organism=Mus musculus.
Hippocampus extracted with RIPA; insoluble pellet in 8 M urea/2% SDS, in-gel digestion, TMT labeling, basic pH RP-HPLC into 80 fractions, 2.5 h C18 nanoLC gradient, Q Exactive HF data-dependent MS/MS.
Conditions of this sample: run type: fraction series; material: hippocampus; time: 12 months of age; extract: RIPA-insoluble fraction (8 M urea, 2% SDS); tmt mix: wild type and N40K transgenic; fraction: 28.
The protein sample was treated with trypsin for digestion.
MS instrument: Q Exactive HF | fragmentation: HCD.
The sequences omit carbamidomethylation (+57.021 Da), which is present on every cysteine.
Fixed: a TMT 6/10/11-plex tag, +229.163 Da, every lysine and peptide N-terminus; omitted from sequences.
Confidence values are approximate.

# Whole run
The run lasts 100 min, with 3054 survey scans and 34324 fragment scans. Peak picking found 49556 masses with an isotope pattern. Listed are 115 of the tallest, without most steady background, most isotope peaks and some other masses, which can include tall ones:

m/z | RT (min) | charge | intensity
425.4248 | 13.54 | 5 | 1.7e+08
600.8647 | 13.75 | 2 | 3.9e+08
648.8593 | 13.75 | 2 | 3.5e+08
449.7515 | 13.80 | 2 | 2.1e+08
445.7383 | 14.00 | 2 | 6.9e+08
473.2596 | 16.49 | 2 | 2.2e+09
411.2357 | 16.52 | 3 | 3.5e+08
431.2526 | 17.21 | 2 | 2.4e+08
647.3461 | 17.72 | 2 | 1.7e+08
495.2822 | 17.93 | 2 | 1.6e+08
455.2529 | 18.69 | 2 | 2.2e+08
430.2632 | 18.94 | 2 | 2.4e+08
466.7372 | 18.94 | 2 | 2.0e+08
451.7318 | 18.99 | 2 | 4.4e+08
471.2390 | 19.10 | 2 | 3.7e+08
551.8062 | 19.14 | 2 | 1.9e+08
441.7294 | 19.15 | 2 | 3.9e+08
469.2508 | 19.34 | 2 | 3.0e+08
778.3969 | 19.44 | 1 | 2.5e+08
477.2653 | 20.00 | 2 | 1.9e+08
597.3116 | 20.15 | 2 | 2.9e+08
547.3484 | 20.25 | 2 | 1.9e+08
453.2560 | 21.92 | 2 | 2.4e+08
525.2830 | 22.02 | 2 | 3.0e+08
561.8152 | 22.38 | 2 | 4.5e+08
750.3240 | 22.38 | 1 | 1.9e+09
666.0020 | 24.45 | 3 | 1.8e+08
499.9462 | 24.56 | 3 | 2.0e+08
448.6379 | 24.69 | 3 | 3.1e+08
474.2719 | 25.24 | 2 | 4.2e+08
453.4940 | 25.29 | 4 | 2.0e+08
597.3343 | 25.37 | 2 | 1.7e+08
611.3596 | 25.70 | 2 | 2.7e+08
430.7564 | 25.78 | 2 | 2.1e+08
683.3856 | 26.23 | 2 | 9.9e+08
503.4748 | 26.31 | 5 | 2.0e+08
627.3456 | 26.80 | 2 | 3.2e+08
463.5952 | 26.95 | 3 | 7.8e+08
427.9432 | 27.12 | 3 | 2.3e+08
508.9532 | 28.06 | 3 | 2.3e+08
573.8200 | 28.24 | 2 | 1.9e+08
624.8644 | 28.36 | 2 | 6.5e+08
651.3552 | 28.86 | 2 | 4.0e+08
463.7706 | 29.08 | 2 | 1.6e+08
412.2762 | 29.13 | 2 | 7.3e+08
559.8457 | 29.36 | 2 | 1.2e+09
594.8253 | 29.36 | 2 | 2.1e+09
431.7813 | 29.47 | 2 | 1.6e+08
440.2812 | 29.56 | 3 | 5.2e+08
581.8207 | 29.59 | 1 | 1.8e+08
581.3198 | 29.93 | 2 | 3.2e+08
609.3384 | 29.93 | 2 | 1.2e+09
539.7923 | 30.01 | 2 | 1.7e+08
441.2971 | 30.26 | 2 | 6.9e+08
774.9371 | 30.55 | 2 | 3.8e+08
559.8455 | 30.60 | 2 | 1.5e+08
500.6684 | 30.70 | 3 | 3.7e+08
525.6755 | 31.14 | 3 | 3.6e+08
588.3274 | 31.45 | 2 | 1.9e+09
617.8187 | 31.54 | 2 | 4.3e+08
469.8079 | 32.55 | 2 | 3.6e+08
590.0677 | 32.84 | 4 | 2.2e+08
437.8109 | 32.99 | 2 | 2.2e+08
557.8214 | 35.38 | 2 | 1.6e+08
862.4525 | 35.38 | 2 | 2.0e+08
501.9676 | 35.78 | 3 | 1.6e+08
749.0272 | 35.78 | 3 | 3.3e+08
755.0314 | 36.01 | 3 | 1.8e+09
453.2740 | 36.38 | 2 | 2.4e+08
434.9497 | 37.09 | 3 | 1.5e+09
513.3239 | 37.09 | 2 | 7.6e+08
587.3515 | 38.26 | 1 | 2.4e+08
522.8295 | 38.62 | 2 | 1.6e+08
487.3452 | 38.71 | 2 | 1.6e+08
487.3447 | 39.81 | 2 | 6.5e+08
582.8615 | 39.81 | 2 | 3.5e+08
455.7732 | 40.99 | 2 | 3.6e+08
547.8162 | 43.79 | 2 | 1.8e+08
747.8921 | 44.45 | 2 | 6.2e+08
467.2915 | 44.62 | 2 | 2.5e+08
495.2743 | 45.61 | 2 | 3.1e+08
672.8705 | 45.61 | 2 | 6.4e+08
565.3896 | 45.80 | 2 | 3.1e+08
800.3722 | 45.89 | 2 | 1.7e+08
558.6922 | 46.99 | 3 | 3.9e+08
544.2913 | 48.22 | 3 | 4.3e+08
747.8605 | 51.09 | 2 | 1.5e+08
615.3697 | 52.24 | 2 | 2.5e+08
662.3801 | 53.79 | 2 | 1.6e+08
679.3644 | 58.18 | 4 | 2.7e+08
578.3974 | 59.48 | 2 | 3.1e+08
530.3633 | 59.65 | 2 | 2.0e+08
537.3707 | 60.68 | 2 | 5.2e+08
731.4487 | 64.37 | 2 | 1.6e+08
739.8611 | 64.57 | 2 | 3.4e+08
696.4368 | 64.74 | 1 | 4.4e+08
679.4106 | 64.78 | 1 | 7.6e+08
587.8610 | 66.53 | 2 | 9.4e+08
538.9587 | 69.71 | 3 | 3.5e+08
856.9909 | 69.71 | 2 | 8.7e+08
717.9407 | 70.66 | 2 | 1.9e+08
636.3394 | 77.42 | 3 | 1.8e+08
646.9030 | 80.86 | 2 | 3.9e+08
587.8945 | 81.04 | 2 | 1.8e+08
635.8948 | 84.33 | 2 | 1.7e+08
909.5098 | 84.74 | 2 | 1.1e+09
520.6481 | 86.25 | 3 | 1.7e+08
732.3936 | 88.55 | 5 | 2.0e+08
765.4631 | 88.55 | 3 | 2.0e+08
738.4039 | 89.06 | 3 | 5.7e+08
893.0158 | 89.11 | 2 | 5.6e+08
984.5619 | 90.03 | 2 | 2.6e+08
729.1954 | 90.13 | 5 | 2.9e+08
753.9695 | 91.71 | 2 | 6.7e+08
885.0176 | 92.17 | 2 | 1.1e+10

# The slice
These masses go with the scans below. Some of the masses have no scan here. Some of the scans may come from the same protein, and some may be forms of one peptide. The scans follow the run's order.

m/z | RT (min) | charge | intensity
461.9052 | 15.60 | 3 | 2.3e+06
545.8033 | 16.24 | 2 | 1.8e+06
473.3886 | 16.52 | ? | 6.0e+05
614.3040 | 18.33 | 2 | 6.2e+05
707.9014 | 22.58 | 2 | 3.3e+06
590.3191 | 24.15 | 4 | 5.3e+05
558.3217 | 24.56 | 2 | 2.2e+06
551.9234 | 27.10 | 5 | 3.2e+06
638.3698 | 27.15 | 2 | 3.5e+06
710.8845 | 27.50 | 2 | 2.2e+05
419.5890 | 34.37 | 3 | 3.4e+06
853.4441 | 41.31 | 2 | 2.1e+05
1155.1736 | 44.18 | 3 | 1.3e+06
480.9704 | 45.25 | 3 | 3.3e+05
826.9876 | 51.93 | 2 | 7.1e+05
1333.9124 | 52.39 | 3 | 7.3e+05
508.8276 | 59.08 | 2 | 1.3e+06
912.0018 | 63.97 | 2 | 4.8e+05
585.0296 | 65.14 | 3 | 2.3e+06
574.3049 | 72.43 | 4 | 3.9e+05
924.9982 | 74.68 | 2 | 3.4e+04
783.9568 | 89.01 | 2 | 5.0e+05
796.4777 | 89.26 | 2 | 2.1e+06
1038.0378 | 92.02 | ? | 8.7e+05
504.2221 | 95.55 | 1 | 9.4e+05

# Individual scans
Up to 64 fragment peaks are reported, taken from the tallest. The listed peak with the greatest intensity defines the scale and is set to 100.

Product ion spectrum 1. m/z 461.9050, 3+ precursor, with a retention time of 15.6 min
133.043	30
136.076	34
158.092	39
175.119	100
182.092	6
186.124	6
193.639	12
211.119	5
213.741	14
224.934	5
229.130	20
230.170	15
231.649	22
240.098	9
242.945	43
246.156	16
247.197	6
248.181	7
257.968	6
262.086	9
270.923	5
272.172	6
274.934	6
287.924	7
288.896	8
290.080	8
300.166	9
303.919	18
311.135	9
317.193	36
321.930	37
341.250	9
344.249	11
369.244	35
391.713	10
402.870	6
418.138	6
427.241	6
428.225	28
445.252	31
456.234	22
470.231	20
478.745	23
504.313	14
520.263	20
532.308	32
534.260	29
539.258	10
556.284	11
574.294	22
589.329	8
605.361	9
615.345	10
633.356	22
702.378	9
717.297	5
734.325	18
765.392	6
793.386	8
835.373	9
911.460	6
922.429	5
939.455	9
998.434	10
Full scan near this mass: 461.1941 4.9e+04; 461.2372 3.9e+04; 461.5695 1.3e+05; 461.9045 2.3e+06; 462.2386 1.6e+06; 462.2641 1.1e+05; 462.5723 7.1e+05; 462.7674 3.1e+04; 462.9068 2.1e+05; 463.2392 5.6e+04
Peak annotations:
y1 +R	175.119
y2 +A	246.156
y3 +A	317.193
y4 +Q	445.252
y5 +E	574.294
y6 +C	734.325
y7 +T	835.373
y8 +Y	998.434
b1(2+) +R	193.639
b5	939.455
b5(2+)	470.231
b6(2+) +Q	534.260
y1-NH3	158.092
y2-NH3	229.130
y3-NH3	300.166
y4-H2O	427.241
y4-NH3	428.225
y5-H2O	556.284
y6-NH3	717.297
b2-NH3	532.308
b3-NH3	633.356
b4-NH3	793.386
b5-NH3	922.429
a5	911.460
p-NH3(3+)	456.234
internal TC	262.086
internal CE	290.080
internal CEQ	418.138
Imm-C(cam)	133.043
Imm-Y	136.076
intact tag	230.170
Best match: RYTCEQAAR, secure
Protein: Calcium/calmodulin-dependent protein kinase type 1D (Camk1d, Q8BW96)

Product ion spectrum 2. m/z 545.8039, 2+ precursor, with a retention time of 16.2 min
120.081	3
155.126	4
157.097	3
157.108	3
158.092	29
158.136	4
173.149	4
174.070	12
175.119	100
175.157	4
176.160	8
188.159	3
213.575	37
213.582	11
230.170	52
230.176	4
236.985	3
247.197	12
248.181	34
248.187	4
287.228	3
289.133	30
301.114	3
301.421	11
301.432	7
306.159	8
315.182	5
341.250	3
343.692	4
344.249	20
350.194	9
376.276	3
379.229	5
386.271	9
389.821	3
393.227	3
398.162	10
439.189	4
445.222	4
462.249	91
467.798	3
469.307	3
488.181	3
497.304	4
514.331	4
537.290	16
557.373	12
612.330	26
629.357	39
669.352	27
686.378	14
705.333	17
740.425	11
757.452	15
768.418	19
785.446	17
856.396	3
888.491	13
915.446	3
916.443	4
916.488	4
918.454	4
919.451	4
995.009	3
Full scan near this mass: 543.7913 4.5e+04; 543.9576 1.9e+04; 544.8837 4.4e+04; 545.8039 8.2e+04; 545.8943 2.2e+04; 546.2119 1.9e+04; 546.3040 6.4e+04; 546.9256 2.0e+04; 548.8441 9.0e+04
Peak annotations:
y1 +R	175.119
y2 +M	306.159
y4 +GV	462.249
y7 +GAD	705.333
b1 +R	386.271
b3 +GA	514.331
b4 +D	629.357
b4(2+)	315.182
b5 +G	686.378
b5(2+)	343.692
b6 +V	785.446
b6(2+)	393.227
b7 +M	916.488
y1-H2O	157.108
y1-NH3	158.092
y2-NH3	289.133
y4-NH3	445.222
b3-NH3	497.304
b4-NH3	612.330
b5-NH3	669.352
b6-NH3	768.418
a6	757.452
a7	888.491
p-NH3(2+)	537.290
internal GV	157.097
internal GADG	301.114
intact tag	230.170
Best match: RGADGVMR, secure
Protein: Phosphatidylinositol-binding clathrin assembly protein (Picalm, Q7M6Y3)

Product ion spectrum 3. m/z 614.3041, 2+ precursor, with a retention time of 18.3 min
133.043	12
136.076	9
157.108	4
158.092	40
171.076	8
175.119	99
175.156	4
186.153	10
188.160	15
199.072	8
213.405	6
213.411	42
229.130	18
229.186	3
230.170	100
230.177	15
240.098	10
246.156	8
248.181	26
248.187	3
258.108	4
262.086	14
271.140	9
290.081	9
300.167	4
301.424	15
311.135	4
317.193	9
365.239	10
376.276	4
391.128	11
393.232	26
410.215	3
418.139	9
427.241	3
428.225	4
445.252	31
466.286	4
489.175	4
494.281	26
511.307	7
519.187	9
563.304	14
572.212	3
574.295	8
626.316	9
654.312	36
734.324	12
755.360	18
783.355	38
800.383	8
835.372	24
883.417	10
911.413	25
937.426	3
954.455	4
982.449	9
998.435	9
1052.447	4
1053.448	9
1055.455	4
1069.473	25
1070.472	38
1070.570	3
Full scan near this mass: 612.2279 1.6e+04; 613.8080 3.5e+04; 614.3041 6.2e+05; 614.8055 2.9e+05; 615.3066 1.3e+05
Compared with scan 1, this peptide measures about 156.10 Da lighter. Recurring here: that scan's y1, y2, y3, y4, y5, y6 and y7. Moved by the same mass: scan 1's b5 to 783.355 (b4 here).
Peak annotations:
y1 +R	175.119
y2 +A	246.156
y3 +A	317.193
y4 +Q	445.252
y5 +E	574.295
y6 +C	734.324
y7 +T	835.372
b1 +Y	393.232
b2 +T	494.281
b3 +C	654.312
b4 +E	783.355
b5 +Q	911.413
b6 +A	982.449
y1-H2O	157.108
y1-NH3	158.092
y2-NH3	229.130
y3-NH3	300.167
y4-H2O	427.241
y4-NH3	428.225
a1	365.239
a2	466.286
a3	626.316
a4	755.360
a5	883.417
a6	954.455
internal EQ-H2O	240.098
internal EQ	258.108
internal TC	262.086
internal QAA	271.140
internal CE	290.081
internal TCE	391.128
internal CEQ	418.139
internal CEQA	489.175
internal TCEQ	519.187
Imm-C(cam)	133.043
Imm-Y	136.076
intact tag	230.170
Best match: YTCEQAAR, secure
Protein: Calcium/calmodulin-dependent protein kinase type 1D (Camk1d, Q8BW96)

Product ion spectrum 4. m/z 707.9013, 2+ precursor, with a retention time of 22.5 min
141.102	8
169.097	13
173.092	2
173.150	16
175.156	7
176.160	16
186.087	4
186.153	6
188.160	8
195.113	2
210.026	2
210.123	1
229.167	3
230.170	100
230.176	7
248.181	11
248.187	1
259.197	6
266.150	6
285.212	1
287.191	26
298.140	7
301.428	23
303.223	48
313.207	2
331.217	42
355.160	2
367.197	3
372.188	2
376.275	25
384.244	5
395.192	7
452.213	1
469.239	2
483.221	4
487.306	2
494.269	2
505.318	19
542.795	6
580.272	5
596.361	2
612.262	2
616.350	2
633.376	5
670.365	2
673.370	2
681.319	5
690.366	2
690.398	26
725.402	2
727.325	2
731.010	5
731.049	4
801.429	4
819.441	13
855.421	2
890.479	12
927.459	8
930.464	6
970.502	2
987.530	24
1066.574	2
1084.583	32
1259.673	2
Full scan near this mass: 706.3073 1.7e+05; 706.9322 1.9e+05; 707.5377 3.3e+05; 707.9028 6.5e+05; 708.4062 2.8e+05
Peak annotations:
y1 +K	376.275
y2 +E	505.318
y3 +Q	633.376
y4 +G	690.398
y5 +E	819.441
y6 +A	890.479
y7 +P	987.530
y7(2+)	494.269
y8 +P	1084.583
y8(2+)	542.795
b1 +T	331.217
b4 +PPA	596.361
b5 +E	725.402
y2-H2O	487.306
y3-NH3	616.350
y4-NH3	673.370
y5-H2O	801.429
y7-NH3	970.502
y8-H2O	1066.574
a1	303.223
internal PA-CO	141.102
internal PA	169.097
internal GQ	186.087
internal PP	195.113
internal PPA	266.150
internal PAE	298.140
internal PAEG	355.160
internal PPAE	395.192
internal PPAEG	452.213
internal PAEGQ	483.221
internal PPAEGQ	580.272
internal PAEGQE	612.262
intact tag	230.170
Best match: TPPAEGQEK, secure
Protein: Translin-associated protein X (Tsnax, Q9QZE7)

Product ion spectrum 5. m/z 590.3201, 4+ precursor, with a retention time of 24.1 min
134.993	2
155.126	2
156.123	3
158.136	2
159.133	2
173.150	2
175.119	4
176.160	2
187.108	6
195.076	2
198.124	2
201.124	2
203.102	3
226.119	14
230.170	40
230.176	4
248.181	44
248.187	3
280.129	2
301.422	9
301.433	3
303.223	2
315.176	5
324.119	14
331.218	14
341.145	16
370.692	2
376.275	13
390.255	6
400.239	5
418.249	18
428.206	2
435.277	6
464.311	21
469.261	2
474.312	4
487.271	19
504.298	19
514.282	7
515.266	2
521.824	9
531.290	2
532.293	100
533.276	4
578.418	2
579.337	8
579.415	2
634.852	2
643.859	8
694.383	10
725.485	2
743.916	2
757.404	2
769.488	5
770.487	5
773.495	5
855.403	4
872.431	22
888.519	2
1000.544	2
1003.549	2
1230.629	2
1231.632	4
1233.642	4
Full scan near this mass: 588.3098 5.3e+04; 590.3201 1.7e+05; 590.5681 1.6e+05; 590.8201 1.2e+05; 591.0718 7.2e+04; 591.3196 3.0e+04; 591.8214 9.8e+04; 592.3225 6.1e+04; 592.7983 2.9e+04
Peak annotations:
y1 +K	376.275
y4(2+) +GHK	464.311
y5(2+) +D	521.824
y6(2+) +D	579.337
y7(2+) +E	643.859
y8(2+) +T	694.383
y9(2+) +V	743.916
b1 +T	331.218
b2 +S	418.249
b3 +N	532.293
b5 +PQ	757.404
b6 +D	872.431
y7-H2O(2+)	634.852
b2-H2O	400.239
b3-H2O	514.282
b3-NH3	515.266
b6-NH3	855.403
a1	303.223
a2	390.255
a3	504.298
internal PQ-CO	198.124
internal VT	201.124
internal PQ	226.119
internal PQD	341.145
intact tag	230.170
Best match: TSNPQDVTEDDGHKK, secure
Protein: Predicted gene 21985 (Gm21985, Q6P6P5)

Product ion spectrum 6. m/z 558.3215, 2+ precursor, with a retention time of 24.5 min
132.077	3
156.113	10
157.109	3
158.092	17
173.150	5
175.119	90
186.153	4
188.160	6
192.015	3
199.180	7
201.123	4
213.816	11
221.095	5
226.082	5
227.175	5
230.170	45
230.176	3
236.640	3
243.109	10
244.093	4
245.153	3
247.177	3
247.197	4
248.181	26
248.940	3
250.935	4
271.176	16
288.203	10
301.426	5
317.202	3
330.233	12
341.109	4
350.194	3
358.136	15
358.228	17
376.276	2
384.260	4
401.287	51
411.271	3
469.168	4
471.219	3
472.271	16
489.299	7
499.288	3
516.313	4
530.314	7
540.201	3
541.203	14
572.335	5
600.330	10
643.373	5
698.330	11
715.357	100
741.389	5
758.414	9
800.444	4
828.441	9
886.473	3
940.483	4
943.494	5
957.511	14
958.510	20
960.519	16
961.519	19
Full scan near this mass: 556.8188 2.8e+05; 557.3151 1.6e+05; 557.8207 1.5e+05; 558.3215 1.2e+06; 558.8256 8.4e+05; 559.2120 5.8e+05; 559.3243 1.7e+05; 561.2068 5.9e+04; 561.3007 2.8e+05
Peak annotations:
y1 +R	175.119
y2 +L	288.203
y3 +I	401.287
y4 +D	516.313
y6 +NQ	758.414
b1 +Q	358.228
b2 +N	472.271
b3 +Q	600.330
b4 +D	715.357
b5 +I	828.441
y1-H2O	157.109
y1-NH3	158.092
y2-NH3	271.176
y3-NH3	384.260
y4-NH3	499.288
y6-NH3	741.389
b4-NH3	698.330
a1	330.233
a3	572.335
a5	800.444
internal IL-CO	199.180
internal IL	227.175
internal NQ	243.109
internal QD	244.093
internal NQD	358.136
internal NQDI	471.219
intact tag	230.170
Best match: QNQDILR, probable
Protein: Calcium-dependent secretion activator 2 (Cadps2, Q8BYR5)

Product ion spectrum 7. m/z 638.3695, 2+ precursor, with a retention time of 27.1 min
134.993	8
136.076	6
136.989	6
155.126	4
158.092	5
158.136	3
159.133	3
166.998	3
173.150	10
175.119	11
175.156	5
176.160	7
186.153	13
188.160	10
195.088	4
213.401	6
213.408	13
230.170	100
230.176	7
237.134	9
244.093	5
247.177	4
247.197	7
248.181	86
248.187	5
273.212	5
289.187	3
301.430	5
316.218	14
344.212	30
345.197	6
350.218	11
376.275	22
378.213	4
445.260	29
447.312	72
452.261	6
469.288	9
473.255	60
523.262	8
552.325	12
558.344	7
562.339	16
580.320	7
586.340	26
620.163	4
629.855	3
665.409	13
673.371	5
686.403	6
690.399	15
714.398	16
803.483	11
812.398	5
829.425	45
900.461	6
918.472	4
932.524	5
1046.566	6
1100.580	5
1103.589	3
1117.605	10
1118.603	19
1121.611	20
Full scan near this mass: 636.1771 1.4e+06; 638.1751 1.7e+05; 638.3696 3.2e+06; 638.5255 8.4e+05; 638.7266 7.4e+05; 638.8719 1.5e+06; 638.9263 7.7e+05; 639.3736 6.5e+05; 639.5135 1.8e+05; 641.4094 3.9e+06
Peak annotations:
y1 +K	376.275
y2 +A	447.312
y3 +D	562.339
y4 +Q	690.399
y5 +L	803.483
y6 +E	932.524
b1 +N	344.212
b2 +E	473.255
b3 +L	586.340
b4 +Q	714.398
b5 +D	829.425
b6 +A	900.461
y4-NH3	673.371
b5-NH3	812.398
a1	316.218
a2	445.260
a3	558.344
a4	686.403
p-NH3(2+)	629.855
internal QD	244.093
intact tag	230.170
Best match: NELQDAK, secure
Protein: Talin-2 (Tln2, Q71LX4)

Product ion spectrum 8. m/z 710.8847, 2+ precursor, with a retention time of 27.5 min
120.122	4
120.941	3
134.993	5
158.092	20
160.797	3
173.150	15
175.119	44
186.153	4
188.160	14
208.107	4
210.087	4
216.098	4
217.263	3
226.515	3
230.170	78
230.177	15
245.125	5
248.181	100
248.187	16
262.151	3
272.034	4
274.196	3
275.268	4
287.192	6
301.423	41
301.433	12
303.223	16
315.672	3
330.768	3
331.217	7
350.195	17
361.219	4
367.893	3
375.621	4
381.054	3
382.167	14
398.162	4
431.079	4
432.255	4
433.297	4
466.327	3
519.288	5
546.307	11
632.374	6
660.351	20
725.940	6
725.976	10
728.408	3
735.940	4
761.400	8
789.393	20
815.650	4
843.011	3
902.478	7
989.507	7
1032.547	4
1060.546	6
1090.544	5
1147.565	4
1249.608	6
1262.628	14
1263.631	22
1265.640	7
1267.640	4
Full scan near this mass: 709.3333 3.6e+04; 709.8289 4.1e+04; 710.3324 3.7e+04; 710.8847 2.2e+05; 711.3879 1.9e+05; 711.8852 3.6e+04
Peak annotations:
y1 +R	175.119
y2 +S	262.151
y3 +V	361.219
y4 +A	432.255
y5 +S	519.288
y6 +L	632.374
y10	1090.544
b1 +T	331.217
b3 +TN	546.307
b4 +N	660.351
b5 +E	789.393
b6 +L	902.478
b7 +S	989.507
b8 +A	1060.546
y1-NH3	158.092
y2-NH3	245.125
a1	303.223
a5	761.400
a8	1032.547
intact tag	230.170
Best match: TTNNELSAVSR, secure
Protein: Coiled-coil domain-containing protein 112 (Ccdc112, A0AUP1)

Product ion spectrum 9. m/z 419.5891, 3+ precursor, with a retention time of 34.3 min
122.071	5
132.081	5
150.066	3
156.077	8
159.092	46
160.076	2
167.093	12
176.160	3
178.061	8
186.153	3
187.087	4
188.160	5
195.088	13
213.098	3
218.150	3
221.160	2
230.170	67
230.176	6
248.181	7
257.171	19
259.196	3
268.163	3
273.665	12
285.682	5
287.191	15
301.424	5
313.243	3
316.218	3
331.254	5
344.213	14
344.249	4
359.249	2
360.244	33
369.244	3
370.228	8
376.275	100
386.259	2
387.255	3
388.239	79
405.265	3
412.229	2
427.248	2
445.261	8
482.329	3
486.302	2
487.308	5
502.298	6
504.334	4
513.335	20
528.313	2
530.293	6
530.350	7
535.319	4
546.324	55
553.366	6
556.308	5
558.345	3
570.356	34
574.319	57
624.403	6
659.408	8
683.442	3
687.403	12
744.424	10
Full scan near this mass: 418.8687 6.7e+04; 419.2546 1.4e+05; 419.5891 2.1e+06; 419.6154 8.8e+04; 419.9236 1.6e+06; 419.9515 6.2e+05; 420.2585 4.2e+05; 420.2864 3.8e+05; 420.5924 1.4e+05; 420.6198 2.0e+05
Peak annotations:
y1 +K	376.275
y2 +H	513.335
y2(2+)	257.171
y3 +G	570.356
y3(2+)	285.682
y4 +L	683.442
b1 +G	287.191
b2 +T	388.239
b3 +W	574.319
b4 +L	687.403
b5 +G	744.424
y1-NH3	359.249
b2-H2O	370.228
b3-H2O	556.308
a1	259.196
a2	360.244
a3	546.324
a4	659.408
internal GH-CO	167.093
internal GH	195.088
Imm-W	159.092
intact tag	230.170
Best match: GTWLGHK, secure
Protein: Diacylglycerol lipase-alpha (Dagla, Q6WQJ1)

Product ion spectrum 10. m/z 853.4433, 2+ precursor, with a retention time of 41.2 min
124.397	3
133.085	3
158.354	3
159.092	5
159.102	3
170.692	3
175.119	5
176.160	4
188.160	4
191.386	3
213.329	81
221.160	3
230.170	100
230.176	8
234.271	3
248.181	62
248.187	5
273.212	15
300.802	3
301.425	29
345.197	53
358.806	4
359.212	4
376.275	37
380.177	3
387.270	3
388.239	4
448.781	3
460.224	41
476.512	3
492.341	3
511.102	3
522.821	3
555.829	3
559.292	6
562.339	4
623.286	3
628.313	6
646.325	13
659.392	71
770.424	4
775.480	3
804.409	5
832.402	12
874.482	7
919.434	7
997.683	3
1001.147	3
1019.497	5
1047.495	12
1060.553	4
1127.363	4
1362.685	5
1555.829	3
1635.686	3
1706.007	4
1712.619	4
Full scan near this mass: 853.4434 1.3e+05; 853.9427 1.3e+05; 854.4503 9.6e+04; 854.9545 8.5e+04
Peak annotations:
y1 +K	376.275
y3 +GE	562.339
y4 +P	659.392
y6 +SQ	874.482
y7 +W	1060.553
b1 +N[Deamidated]	345.197
b2 +D	460.224
b3 +V	559.292
b4 +S	646.325
b5 +W	832.402
b6 +S	919.434
b7 +Q	1047.495
y5-NH3	770.424
b4-H2O	628.313
a5	804.409
a7	1019.497
Imm-W	159.092
intact tag	230.170
Best match: N[Deamidated]DVSWSQPGEK, secure
Protein: Phosphatidylinositol-binding clathrin assembly protein (Picalm, Q7M6Y3)

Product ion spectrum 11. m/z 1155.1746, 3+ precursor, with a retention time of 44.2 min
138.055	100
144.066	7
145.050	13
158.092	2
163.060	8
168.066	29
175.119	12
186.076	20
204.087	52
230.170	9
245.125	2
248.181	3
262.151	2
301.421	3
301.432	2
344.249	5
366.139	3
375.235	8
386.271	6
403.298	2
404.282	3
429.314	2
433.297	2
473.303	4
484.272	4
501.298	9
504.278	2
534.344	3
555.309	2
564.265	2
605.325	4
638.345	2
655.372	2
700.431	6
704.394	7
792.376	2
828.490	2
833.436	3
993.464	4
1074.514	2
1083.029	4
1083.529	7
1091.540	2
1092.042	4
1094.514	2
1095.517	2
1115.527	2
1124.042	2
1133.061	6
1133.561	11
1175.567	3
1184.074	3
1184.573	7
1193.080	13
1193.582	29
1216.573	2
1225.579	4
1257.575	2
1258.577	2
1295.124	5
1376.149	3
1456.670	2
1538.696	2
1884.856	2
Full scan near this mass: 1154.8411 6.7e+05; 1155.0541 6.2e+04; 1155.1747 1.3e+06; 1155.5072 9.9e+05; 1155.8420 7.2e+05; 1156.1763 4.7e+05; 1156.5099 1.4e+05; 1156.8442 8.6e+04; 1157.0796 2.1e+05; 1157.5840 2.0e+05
Peak annotations: none made
Best match: unassigned

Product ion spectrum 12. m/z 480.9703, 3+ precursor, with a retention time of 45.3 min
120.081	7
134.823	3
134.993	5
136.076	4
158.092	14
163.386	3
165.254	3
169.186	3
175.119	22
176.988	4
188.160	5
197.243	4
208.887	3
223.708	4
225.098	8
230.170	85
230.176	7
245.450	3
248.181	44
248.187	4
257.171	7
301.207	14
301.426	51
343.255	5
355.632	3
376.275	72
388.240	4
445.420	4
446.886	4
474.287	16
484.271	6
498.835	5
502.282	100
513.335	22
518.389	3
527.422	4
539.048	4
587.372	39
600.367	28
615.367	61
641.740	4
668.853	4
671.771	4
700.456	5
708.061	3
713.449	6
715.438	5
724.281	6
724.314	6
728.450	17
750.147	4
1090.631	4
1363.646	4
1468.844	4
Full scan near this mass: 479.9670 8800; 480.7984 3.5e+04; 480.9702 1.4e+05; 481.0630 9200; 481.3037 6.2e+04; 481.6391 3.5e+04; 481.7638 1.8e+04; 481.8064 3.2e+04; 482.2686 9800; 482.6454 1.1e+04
Peak annotations:
y1 +K	376.275
y2 +H	513.335
y2(2+)	257.171
y3 +S	600.367
y4 +L	713.449
b1 +A	301.207
b2 +S	388.240
b3 +N	502.282
b4 +L	615.367
b5 +L	728.450
b3-H2O	484.271
a3	474.287
a4	587.372
a5	700.456
internal SH	225.098
intact tag	230.170
Best match: ASNLLLSHK, secure
Protein: Serine/threonine-protein kinase VRK1 (Vrk1, Q80X41)

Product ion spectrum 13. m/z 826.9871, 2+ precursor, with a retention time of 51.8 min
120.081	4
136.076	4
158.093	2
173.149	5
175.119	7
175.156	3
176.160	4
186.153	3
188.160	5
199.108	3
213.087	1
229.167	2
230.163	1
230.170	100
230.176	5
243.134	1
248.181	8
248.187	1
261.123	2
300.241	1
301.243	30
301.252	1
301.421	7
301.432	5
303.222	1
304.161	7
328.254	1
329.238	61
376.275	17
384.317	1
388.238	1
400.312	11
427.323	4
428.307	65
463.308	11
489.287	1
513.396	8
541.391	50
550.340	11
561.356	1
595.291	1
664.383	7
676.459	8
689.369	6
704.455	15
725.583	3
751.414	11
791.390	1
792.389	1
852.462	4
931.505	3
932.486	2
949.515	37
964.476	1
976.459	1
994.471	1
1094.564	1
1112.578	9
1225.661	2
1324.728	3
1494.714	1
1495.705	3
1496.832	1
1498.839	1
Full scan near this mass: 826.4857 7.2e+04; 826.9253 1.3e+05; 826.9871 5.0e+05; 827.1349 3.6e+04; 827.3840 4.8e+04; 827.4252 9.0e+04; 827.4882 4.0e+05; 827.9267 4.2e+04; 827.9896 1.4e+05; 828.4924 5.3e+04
Peak annotations:
y1 +K	376.275
y2 +S	463.308
y3 +S	550.340
y4 +N	664.383
y5 +S	751.414
y6 +T	852.462
y7 +P	949.515
y8 +Y	1112.578
y9 +L	1225.661
y10 +V	1324.728
b1 +V	329.238
b2 +V	428.307
b3 +L	541.391
b4 +Y	704.455
y7-H2O	931.505
y7-NH3	932.486
y8-H2O	1094.564
a1	301.243
a2	400.312
a3	513.396
a4	676.459
internal PT	199.108
internal YP	261.123
Imm-Y	136.076
intact tag	230.170
Best match: VVLYPTSNSSK, secure
Protein: Calcium-dependent secretion activator 2 (Cadps2, Q8BYR5)
Probable co-eluting peptide: TGTAEMSSILEER (2+, m/z 826.92): y1 175.119, y2 304.161, b2 388.238, b3 489.287, b5 689.369, y8 964.476, b8 994.471

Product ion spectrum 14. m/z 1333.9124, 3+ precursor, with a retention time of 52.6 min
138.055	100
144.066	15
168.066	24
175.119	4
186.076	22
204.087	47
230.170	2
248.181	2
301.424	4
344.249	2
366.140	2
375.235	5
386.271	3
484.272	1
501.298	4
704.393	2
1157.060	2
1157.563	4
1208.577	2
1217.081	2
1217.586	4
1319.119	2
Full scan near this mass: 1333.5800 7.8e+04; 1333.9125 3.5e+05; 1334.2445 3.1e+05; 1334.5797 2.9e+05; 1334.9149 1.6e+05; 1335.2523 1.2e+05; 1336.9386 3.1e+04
Peak annotations: none made
Best match: unassigned

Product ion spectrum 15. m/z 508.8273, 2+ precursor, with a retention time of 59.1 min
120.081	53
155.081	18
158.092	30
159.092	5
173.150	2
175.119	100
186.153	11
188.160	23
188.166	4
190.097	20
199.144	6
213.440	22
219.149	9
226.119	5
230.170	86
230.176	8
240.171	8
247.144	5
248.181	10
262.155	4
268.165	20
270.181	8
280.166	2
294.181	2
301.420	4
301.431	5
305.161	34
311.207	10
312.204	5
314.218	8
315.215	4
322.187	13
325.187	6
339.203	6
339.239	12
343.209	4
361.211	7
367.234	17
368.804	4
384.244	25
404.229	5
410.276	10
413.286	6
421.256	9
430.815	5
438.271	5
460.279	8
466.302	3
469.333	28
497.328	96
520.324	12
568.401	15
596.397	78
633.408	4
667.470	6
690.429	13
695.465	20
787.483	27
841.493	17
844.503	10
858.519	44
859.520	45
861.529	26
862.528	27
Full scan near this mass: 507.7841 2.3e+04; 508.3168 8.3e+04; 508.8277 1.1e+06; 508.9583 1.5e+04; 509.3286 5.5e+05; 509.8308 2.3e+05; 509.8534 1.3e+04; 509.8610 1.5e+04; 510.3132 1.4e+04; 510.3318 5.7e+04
Peak annotations:
y1 +R	175.119
y2 +F	322.187
y3 +V	421.256
y4 +V	520.324
y5 +I	633.408
y6 +G	690.429
b2 +PG	384.244
b3 +I	497.328
b4 +V	596.397
b5 +V	695.465
y1-NH3	158.092
y2-NH3	305.161
y3-NH3	404.229
a3	469.333
a4	568.401
a5	667.470
internal VV	199.144
internal VF-CO	219.149
internal VF	247.144
internal GIV	270.181
Imm-F	120.081
intact tag	230.170
Best match: PGIVVFR, secure
Protein: Diacylglycerol lipase-alpha (Dagla, Q6WQJ1)

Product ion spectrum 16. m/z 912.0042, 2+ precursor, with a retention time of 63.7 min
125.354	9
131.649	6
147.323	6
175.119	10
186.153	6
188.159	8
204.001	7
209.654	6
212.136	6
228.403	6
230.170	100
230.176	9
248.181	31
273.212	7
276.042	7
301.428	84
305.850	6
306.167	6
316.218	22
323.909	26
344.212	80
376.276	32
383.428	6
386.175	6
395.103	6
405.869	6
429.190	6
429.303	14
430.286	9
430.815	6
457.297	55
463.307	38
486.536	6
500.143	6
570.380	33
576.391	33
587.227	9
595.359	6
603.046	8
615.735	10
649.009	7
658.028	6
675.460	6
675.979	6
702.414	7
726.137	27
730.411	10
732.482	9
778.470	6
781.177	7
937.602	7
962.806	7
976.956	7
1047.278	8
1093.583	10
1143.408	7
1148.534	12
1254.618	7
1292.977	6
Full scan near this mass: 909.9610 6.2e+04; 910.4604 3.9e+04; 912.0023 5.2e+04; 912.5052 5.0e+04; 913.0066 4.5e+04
Peak annotations:
y1 +K	376.276
y2 +S	463.307
y3 +I	576.391
y4 +V	675.460
y5 +G	732.482
y9	1093.583
b1 +N	344.212
b2 +L	457.297
b3 +L	570.380
b4 +C	730.411
b9	1148.534
a1	316.218
a2	429.303
a4	702.414
intact tag	230.170
Best match: NLLCGCGSGVISK, secure
Protein: Mitochondrial thiamine pyrophosphate carrier (Slc25a19, Q9DAM5)

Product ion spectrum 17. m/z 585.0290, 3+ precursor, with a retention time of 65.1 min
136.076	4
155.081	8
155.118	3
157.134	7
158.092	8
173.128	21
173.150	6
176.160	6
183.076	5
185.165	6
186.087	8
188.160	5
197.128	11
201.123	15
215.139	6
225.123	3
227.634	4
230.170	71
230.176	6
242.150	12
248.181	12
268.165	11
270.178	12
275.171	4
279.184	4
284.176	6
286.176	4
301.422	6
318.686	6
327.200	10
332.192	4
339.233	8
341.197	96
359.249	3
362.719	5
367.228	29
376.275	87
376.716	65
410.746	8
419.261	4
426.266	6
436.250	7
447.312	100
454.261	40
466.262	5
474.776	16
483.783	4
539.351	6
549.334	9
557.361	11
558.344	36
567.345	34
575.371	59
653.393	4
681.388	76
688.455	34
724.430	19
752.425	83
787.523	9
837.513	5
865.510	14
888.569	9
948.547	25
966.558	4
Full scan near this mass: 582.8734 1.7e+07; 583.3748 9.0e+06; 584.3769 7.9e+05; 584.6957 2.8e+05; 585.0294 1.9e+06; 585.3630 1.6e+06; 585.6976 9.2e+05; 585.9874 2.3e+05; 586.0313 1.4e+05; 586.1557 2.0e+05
Peak annotations:
y1 +K	376.275
y2 +A	447.312
y3 +Q	575.371
y4 +L	688.455
y5 +V	787.523
y6 +T	888.569
b1 +H	367.228
b2 +S	454.261
b2(2+)	227.634
b3 +L	567.345
b3(2+)	284.176
b4 +N	681.388
b4(2+)	341.197
b5 +A	752.425
b5(2+)	376.716
b6 +I	865.510
b7 +T	966.558
b7(2+)	483.783
y1-NH3	359.249
y3-H2O	557.361
y3-NH3	558.344
b2-H2O	436.250
b3-H2O	549.334
b3-H2O(2+)	275.171
b4-H2O(2+)	332.192
b7-H2O	948.547
b7-H2O(2+)	474.776
a1	339.233
a2	426.266
a3	539.351
a4	653.393
a5	724.430
a6	837.513
internal NA-CO	158.092
internal SL-CO	173.128
internal NA	186.087
internal IT-H2O	197.128
internal SL	201.123
internal IT	215.139
internal LQ	242.150
internal AIT-H2O	268.165
internal AIT	286.176
intact tag	230.170
Best match: HSLNAITVLQAK, secure
Protein: Protein phosphatase 1 regulatory subunit 29 (Elfn2, Q68FM6)

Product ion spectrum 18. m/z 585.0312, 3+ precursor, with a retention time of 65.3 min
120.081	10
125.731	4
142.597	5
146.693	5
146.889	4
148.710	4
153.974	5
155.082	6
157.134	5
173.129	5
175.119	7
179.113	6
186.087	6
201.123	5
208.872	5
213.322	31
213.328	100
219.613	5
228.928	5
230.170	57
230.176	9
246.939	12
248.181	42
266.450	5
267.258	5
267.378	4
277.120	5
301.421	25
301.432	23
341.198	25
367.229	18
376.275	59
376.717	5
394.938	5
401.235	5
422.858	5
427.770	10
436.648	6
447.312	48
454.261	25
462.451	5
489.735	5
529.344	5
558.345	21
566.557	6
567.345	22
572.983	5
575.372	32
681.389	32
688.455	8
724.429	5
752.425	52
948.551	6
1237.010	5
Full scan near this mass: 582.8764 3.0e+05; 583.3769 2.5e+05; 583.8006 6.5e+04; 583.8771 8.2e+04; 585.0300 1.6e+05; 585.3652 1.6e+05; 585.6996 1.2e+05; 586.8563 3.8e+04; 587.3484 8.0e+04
The same precursor as scan 17 and at about the same time. Shared peaks include scan 17's b4, b4(2+), b5, b5(2+), y1, y2, y3 and y4.
Peak annotations:
y1 +K	376.275
y2 +A	447.312
y3 +Q	575.372
y4 +L	688.455
b1 +H	367.229
b2 +S	454.261
b3 +L	567.345
b4 +N	681.389
b4(2+)	341.198
b5 +A	752.425
b5(2+)	376.717
y3-NH3	558.345
b7-H2O	948.551
a5	724.429
internal SL-CO	173.129
internal NA	186.087
internal SL	201.123
intact tag	230.170
Best match: HSLNAITVLQAK, secure
Protein: Protein phosphatase 1 regulatory subunit 29 (Elfn2, Q68FM6)

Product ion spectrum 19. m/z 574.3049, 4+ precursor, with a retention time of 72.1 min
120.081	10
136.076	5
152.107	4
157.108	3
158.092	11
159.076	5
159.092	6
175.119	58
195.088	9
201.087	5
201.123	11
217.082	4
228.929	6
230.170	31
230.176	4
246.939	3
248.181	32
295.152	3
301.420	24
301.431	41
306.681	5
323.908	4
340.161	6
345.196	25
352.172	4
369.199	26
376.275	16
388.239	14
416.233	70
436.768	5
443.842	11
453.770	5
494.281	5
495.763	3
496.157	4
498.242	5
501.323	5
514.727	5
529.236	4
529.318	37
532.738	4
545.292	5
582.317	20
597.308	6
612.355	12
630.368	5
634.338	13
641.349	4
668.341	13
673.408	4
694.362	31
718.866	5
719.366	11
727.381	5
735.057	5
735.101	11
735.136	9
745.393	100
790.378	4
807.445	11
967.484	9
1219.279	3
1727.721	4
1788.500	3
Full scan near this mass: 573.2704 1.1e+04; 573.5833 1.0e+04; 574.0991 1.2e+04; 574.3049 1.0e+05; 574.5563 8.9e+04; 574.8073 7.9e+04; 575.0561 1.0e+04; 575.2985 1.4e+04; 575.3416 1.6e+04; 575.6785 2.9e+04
Peak annotations:
y1 +R	175.119
y3 +GH	369.199
y4 +E	498.242
y5 +V	597.308
y6 +P	694.362
y7 +L	807.445
y10(2+) +AER	582.317
y12(2+) +GD	668.341
y13(2+) +T	718.866
b1 +D	345.196
b2 +A	416.233
b3 +L	529.318
b4 +T	630.368
b5 +D	745.393
y1-H2O	157.108
y1-NH3	158.092
y2-NH3	295.152
y3-NH3	352.172
b4-H2O	612.355
b5-H2O	727.381
a2	388.239
a3	501.323
internal TG	159.076
internal GH	195.088
internal AE	201.087
internal TD	217.082
intact tag	230.170
Best match: DALTDLTGDAERLPVEGHR, secure
Protein: Diacylglycerol lipase-alpha (Dagla, Q6WQJ1)

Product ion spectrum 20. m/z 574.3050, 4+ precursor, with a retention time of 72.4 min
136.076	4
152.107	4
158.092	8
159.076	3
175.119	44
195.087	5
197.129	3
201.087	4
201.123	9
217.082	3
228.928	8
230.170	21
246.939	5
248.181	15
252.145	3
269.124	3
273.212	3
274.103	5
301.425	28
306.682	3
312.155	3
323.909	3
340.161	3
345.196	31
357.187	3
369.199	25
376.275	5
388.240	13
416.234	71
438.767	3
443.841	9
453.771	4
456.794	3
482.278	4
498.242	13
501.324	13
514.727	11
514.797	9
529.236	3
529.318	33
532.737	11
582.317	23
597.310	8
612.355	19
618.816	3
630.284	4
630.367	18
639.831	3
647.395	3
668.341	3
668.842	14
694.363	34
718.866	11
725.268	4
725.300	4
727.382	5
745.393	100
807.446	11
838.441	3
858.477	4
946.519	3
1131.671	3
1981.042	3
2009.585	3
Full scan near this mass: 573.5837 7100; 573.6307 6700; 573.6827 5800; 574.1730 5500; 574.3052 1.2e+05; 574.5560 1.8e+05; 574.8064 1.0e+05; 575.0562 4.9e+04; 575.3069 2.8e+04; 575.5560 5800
The same precursor as scan 19 and at about the same time. The peaks in common include scan 19's y3, y4, y5, y6, y7, y10(2+), y12(2+) and y13(2+).
Peak annotations:
y1 +R	175.119
y3 +GH	369.199
y4 +E	498.242
y5 +V	597.310
y6 +P	694.363
y7 +L	807.446
y8(2+) +R	482.278
y10(2+) +AE	582.317
y11(2+) +D	639.831
y12(2+) +G	668.341
y13(2+) +T	718.866
b1 +D	345.196
b2 +A	416.234
b3 +L	529.318
b4 +T	630.367
b5 +D	745.393
b6 +L	858.477
y1-NH3	158.092
y8-NH3	946.519
b4-H2O	612.355
b5-H2O	727.382
a2	388.240
a3	501.324
internal TG	159.076
internal GH	195.087
internal PV	197.129
internal AE	201.087
internal TD	217.082
internal TGD	274.103
internal AER	357.187
intact tag	230.170
Best match: DALTDLTGDAERLPVEGHR, secure
Protein: Diacylglycerol lipase-alpha (Dagla, Q6WQJ1)

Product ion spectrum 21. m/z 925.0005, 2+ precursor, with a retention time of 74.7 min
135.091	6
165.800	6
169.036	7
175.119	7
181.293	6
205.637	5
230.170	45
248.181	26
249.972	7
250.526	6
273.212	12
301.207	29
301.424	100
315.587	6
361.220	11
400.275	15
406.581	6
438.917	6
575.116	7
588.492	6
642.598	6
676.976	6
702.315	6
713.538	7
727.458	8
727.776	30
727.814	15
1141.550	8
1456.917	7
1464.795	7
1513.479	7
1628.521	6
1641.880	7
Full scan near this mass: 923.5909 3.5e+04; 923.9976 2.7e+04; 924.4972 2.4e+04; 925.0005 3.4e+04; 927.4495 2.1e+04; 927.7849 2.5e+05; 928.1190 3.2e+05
Peak annotations: none made
Best match: no peptide assigned

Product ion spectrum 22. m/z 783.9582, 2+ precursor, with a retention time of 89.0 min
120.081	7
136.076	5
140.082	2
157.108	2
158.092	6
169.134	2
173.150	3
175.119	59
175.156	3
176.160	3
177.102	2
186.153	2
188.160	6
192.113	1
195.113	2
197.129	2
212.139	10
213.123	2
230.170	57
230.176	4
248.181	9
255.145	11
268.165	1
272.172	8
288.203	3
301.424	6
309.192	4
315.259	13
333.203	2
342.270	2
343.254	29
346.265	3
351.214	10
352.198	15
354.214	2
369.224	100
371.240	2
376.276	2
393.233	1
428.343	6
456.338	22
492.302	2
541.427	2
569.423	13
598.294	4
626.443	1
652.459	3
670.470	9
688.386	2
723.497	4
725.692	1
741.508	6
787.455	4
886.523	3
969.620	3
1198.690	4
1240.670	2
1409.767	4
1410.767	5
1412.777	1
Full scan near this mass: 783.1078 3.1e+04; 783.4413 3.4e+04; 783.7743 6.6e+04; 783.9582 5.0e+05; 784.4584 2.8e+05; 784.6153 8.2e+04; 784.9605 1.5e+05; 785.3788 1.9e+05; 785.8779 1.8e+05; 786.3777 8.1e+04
Peak annotations:
y1 +R	175.119
y2 +P	272.172
y3 +P	369.224
y6 +GGD	598.294
b1 +L	343.254
b2 +I	456.338
b3 +L	569.423
b4 +T	670.470
b5 +A	741.508
b7 +LD	969.620
b10 +GGD	1198.690
y1-H2O	157.108
y1-NH3	158.092
y2-NH3	255.145
y3-H2O	351.214
y3-NH3	352.198
b4-H2O	652.459
b5-H2O	723.497
a1	315.259
a2	428.343
a3	541.427
internal PP	195.113
intact tag	230.170
Best match: LILTALDGGDPPR, secure
Protein: Protocadherin gamma B6 (Pcdhgb6, Q91XX4)

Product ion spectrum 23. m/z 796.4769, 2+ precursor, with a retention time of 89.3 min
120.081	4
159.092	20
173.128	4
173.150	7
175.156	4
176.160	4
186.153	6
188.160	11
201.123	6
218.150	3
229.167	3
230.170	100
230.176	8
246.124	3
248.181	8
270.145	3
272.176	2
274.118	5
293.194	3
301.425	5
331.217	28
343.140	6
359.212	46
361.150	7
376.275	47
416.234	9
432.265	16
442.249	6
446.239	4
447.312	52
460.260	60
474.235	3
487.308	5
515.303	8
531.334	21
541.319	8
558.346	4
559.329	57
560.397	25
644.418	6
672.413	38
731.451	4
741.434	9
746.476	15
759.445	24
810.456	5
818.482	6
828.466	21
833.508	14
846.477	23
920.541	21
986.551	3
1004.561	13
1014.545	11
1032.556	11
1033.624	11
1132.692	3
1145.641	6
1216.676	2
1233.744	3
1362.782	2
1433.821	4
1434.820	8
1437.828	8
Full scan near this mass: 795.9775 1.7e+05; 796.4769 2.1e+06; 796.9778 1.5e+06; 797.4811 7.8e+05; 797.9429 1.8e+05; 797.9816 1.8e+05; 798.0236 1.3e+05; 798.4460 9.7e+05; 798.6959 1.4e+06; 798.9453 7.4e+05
Peak annotations:
y1 +K	376.275
y2 +A	447.312
y3 +I	560.397
y4 +W	746.476
y5 +S	833.508
y6 +S	920.541
y7 +L	1033.624
y8 +V	1132.692
y9 +T	1233.744
b1 +E	359.212
b2 +T	460.260
b3 +V	559.329
b4 +L	672.413
b5 +S	759.445
b6 +S	846.477
b7 +W	1032.556
b8 +I	1145.641
b9 +A	1216.676
b2-H2O	442.249
b3-H2O	541.319
b5-H2O	741.434
b6-H2O	828.466
b7-H2O	1014.545
a1	331.217
a2	432.265
a3	531.334
a4	644.418
a5	731.451
a6	818.482
a7	1004.561
internal TV-CO	173.128
internal TV	201.123
internal SW-CO	246.124
internal SW	274.118
internal SSW-H2O	343.140
internal SSW	361.150
internal LSSW	474.235
Imm-W	159.092
intact tag	230.170
Best match: ETVLSSWIAK, secure
Protein: Calcium-dependent secretion activator 2 (Cadps2, Q8BYR5)

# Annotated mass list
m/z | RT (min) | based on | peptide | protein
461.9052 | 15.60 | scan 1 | RYTCEQAAR | Camk1d
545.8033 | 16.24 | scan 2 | RGADGVMR | Picalm
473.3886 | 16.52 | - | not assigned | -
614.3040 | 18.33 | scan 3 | YTCEQAAR | Camk1d
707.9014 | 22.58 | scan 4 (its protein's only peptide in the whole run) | TPPAEGQEK | Tsnax (rests on one peptide)
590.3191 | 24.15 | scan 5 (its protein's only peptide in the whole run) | TSNPQDVTEDDGHKK | Predicted gene 21985 (Q6P6P5) (rests on one peptide)
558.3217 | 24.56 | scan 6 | QNQDILR | Cadps2
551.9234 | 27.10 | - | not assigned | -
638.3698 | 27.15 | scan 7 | NELQDAK | Tln2
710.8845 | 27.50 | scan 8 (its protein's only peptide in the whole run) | TTNNELSAVSR | Ccdc112 (rests on one peptide)
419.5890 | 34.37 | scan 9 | GTWLGHK | Dagla
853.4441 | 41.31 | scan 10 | N[Deamidated]DVSWSQPGEK | Picalm
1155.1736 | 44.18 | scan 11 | not assigned | -
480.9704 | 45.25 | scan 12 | ASNLLLSHK | Vrk1
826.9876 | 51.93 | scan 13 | VVLYPTSNSSK | Cadps2
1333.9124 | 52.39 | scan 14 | not assigned | -
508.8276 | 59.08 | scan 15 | PGIVVFR | Dagla
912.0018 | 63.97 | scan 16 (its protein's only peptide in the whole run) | NLLCGCGSGVISK | Slc25a19 (rests on one peptide)
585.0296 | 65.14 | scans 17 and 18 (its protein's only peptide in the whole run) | HSLNAITVLQAK | Elfn2 (rests on one peptide)
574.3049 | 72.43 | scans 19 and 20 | DALTDLTGDAERLPVEGHR | Dagla
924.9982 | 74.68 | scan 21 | not assigned | -
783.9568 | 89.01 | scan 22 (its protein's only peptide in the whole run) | LILTALDGGDPPR | Pcdhgb6 (rests on one peptide)
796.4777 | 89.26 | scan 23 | ETVLSSWIAK | Cadps2
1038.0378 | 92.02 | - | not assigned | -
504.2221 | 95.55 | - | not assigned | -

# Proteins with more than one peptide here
- Scans 1 and 3: 2 peptides of Calcium/calmodulin-dependent protein kinase type 1D (Camk1d, Q8BW96). These scans cover residues 267-275 of its 385 residues.
- Scans 2 and 10: 2 peptides of Phosphatidylinositol-binding clathrin assembly protein (Picalm, Q7M6Y3). These scans cover residues 150-157 and 560-570 of its 660 residues.
- Scans 6, 13 and 23: 3 peptides of Calcium-dependent secretion activator 2 (Cadps2, Q8BYR5). These scans cover residues 200-209, 450-460 and 1185-1191 of its 1297 residues.
- Scans 9, 15, 19 and 20: 3 peptides of Diacylglycerol lipase-alpha (Dagla, Q6WQJ1). These scans cover residues 2-8 and 405-430 of its 1044 residues.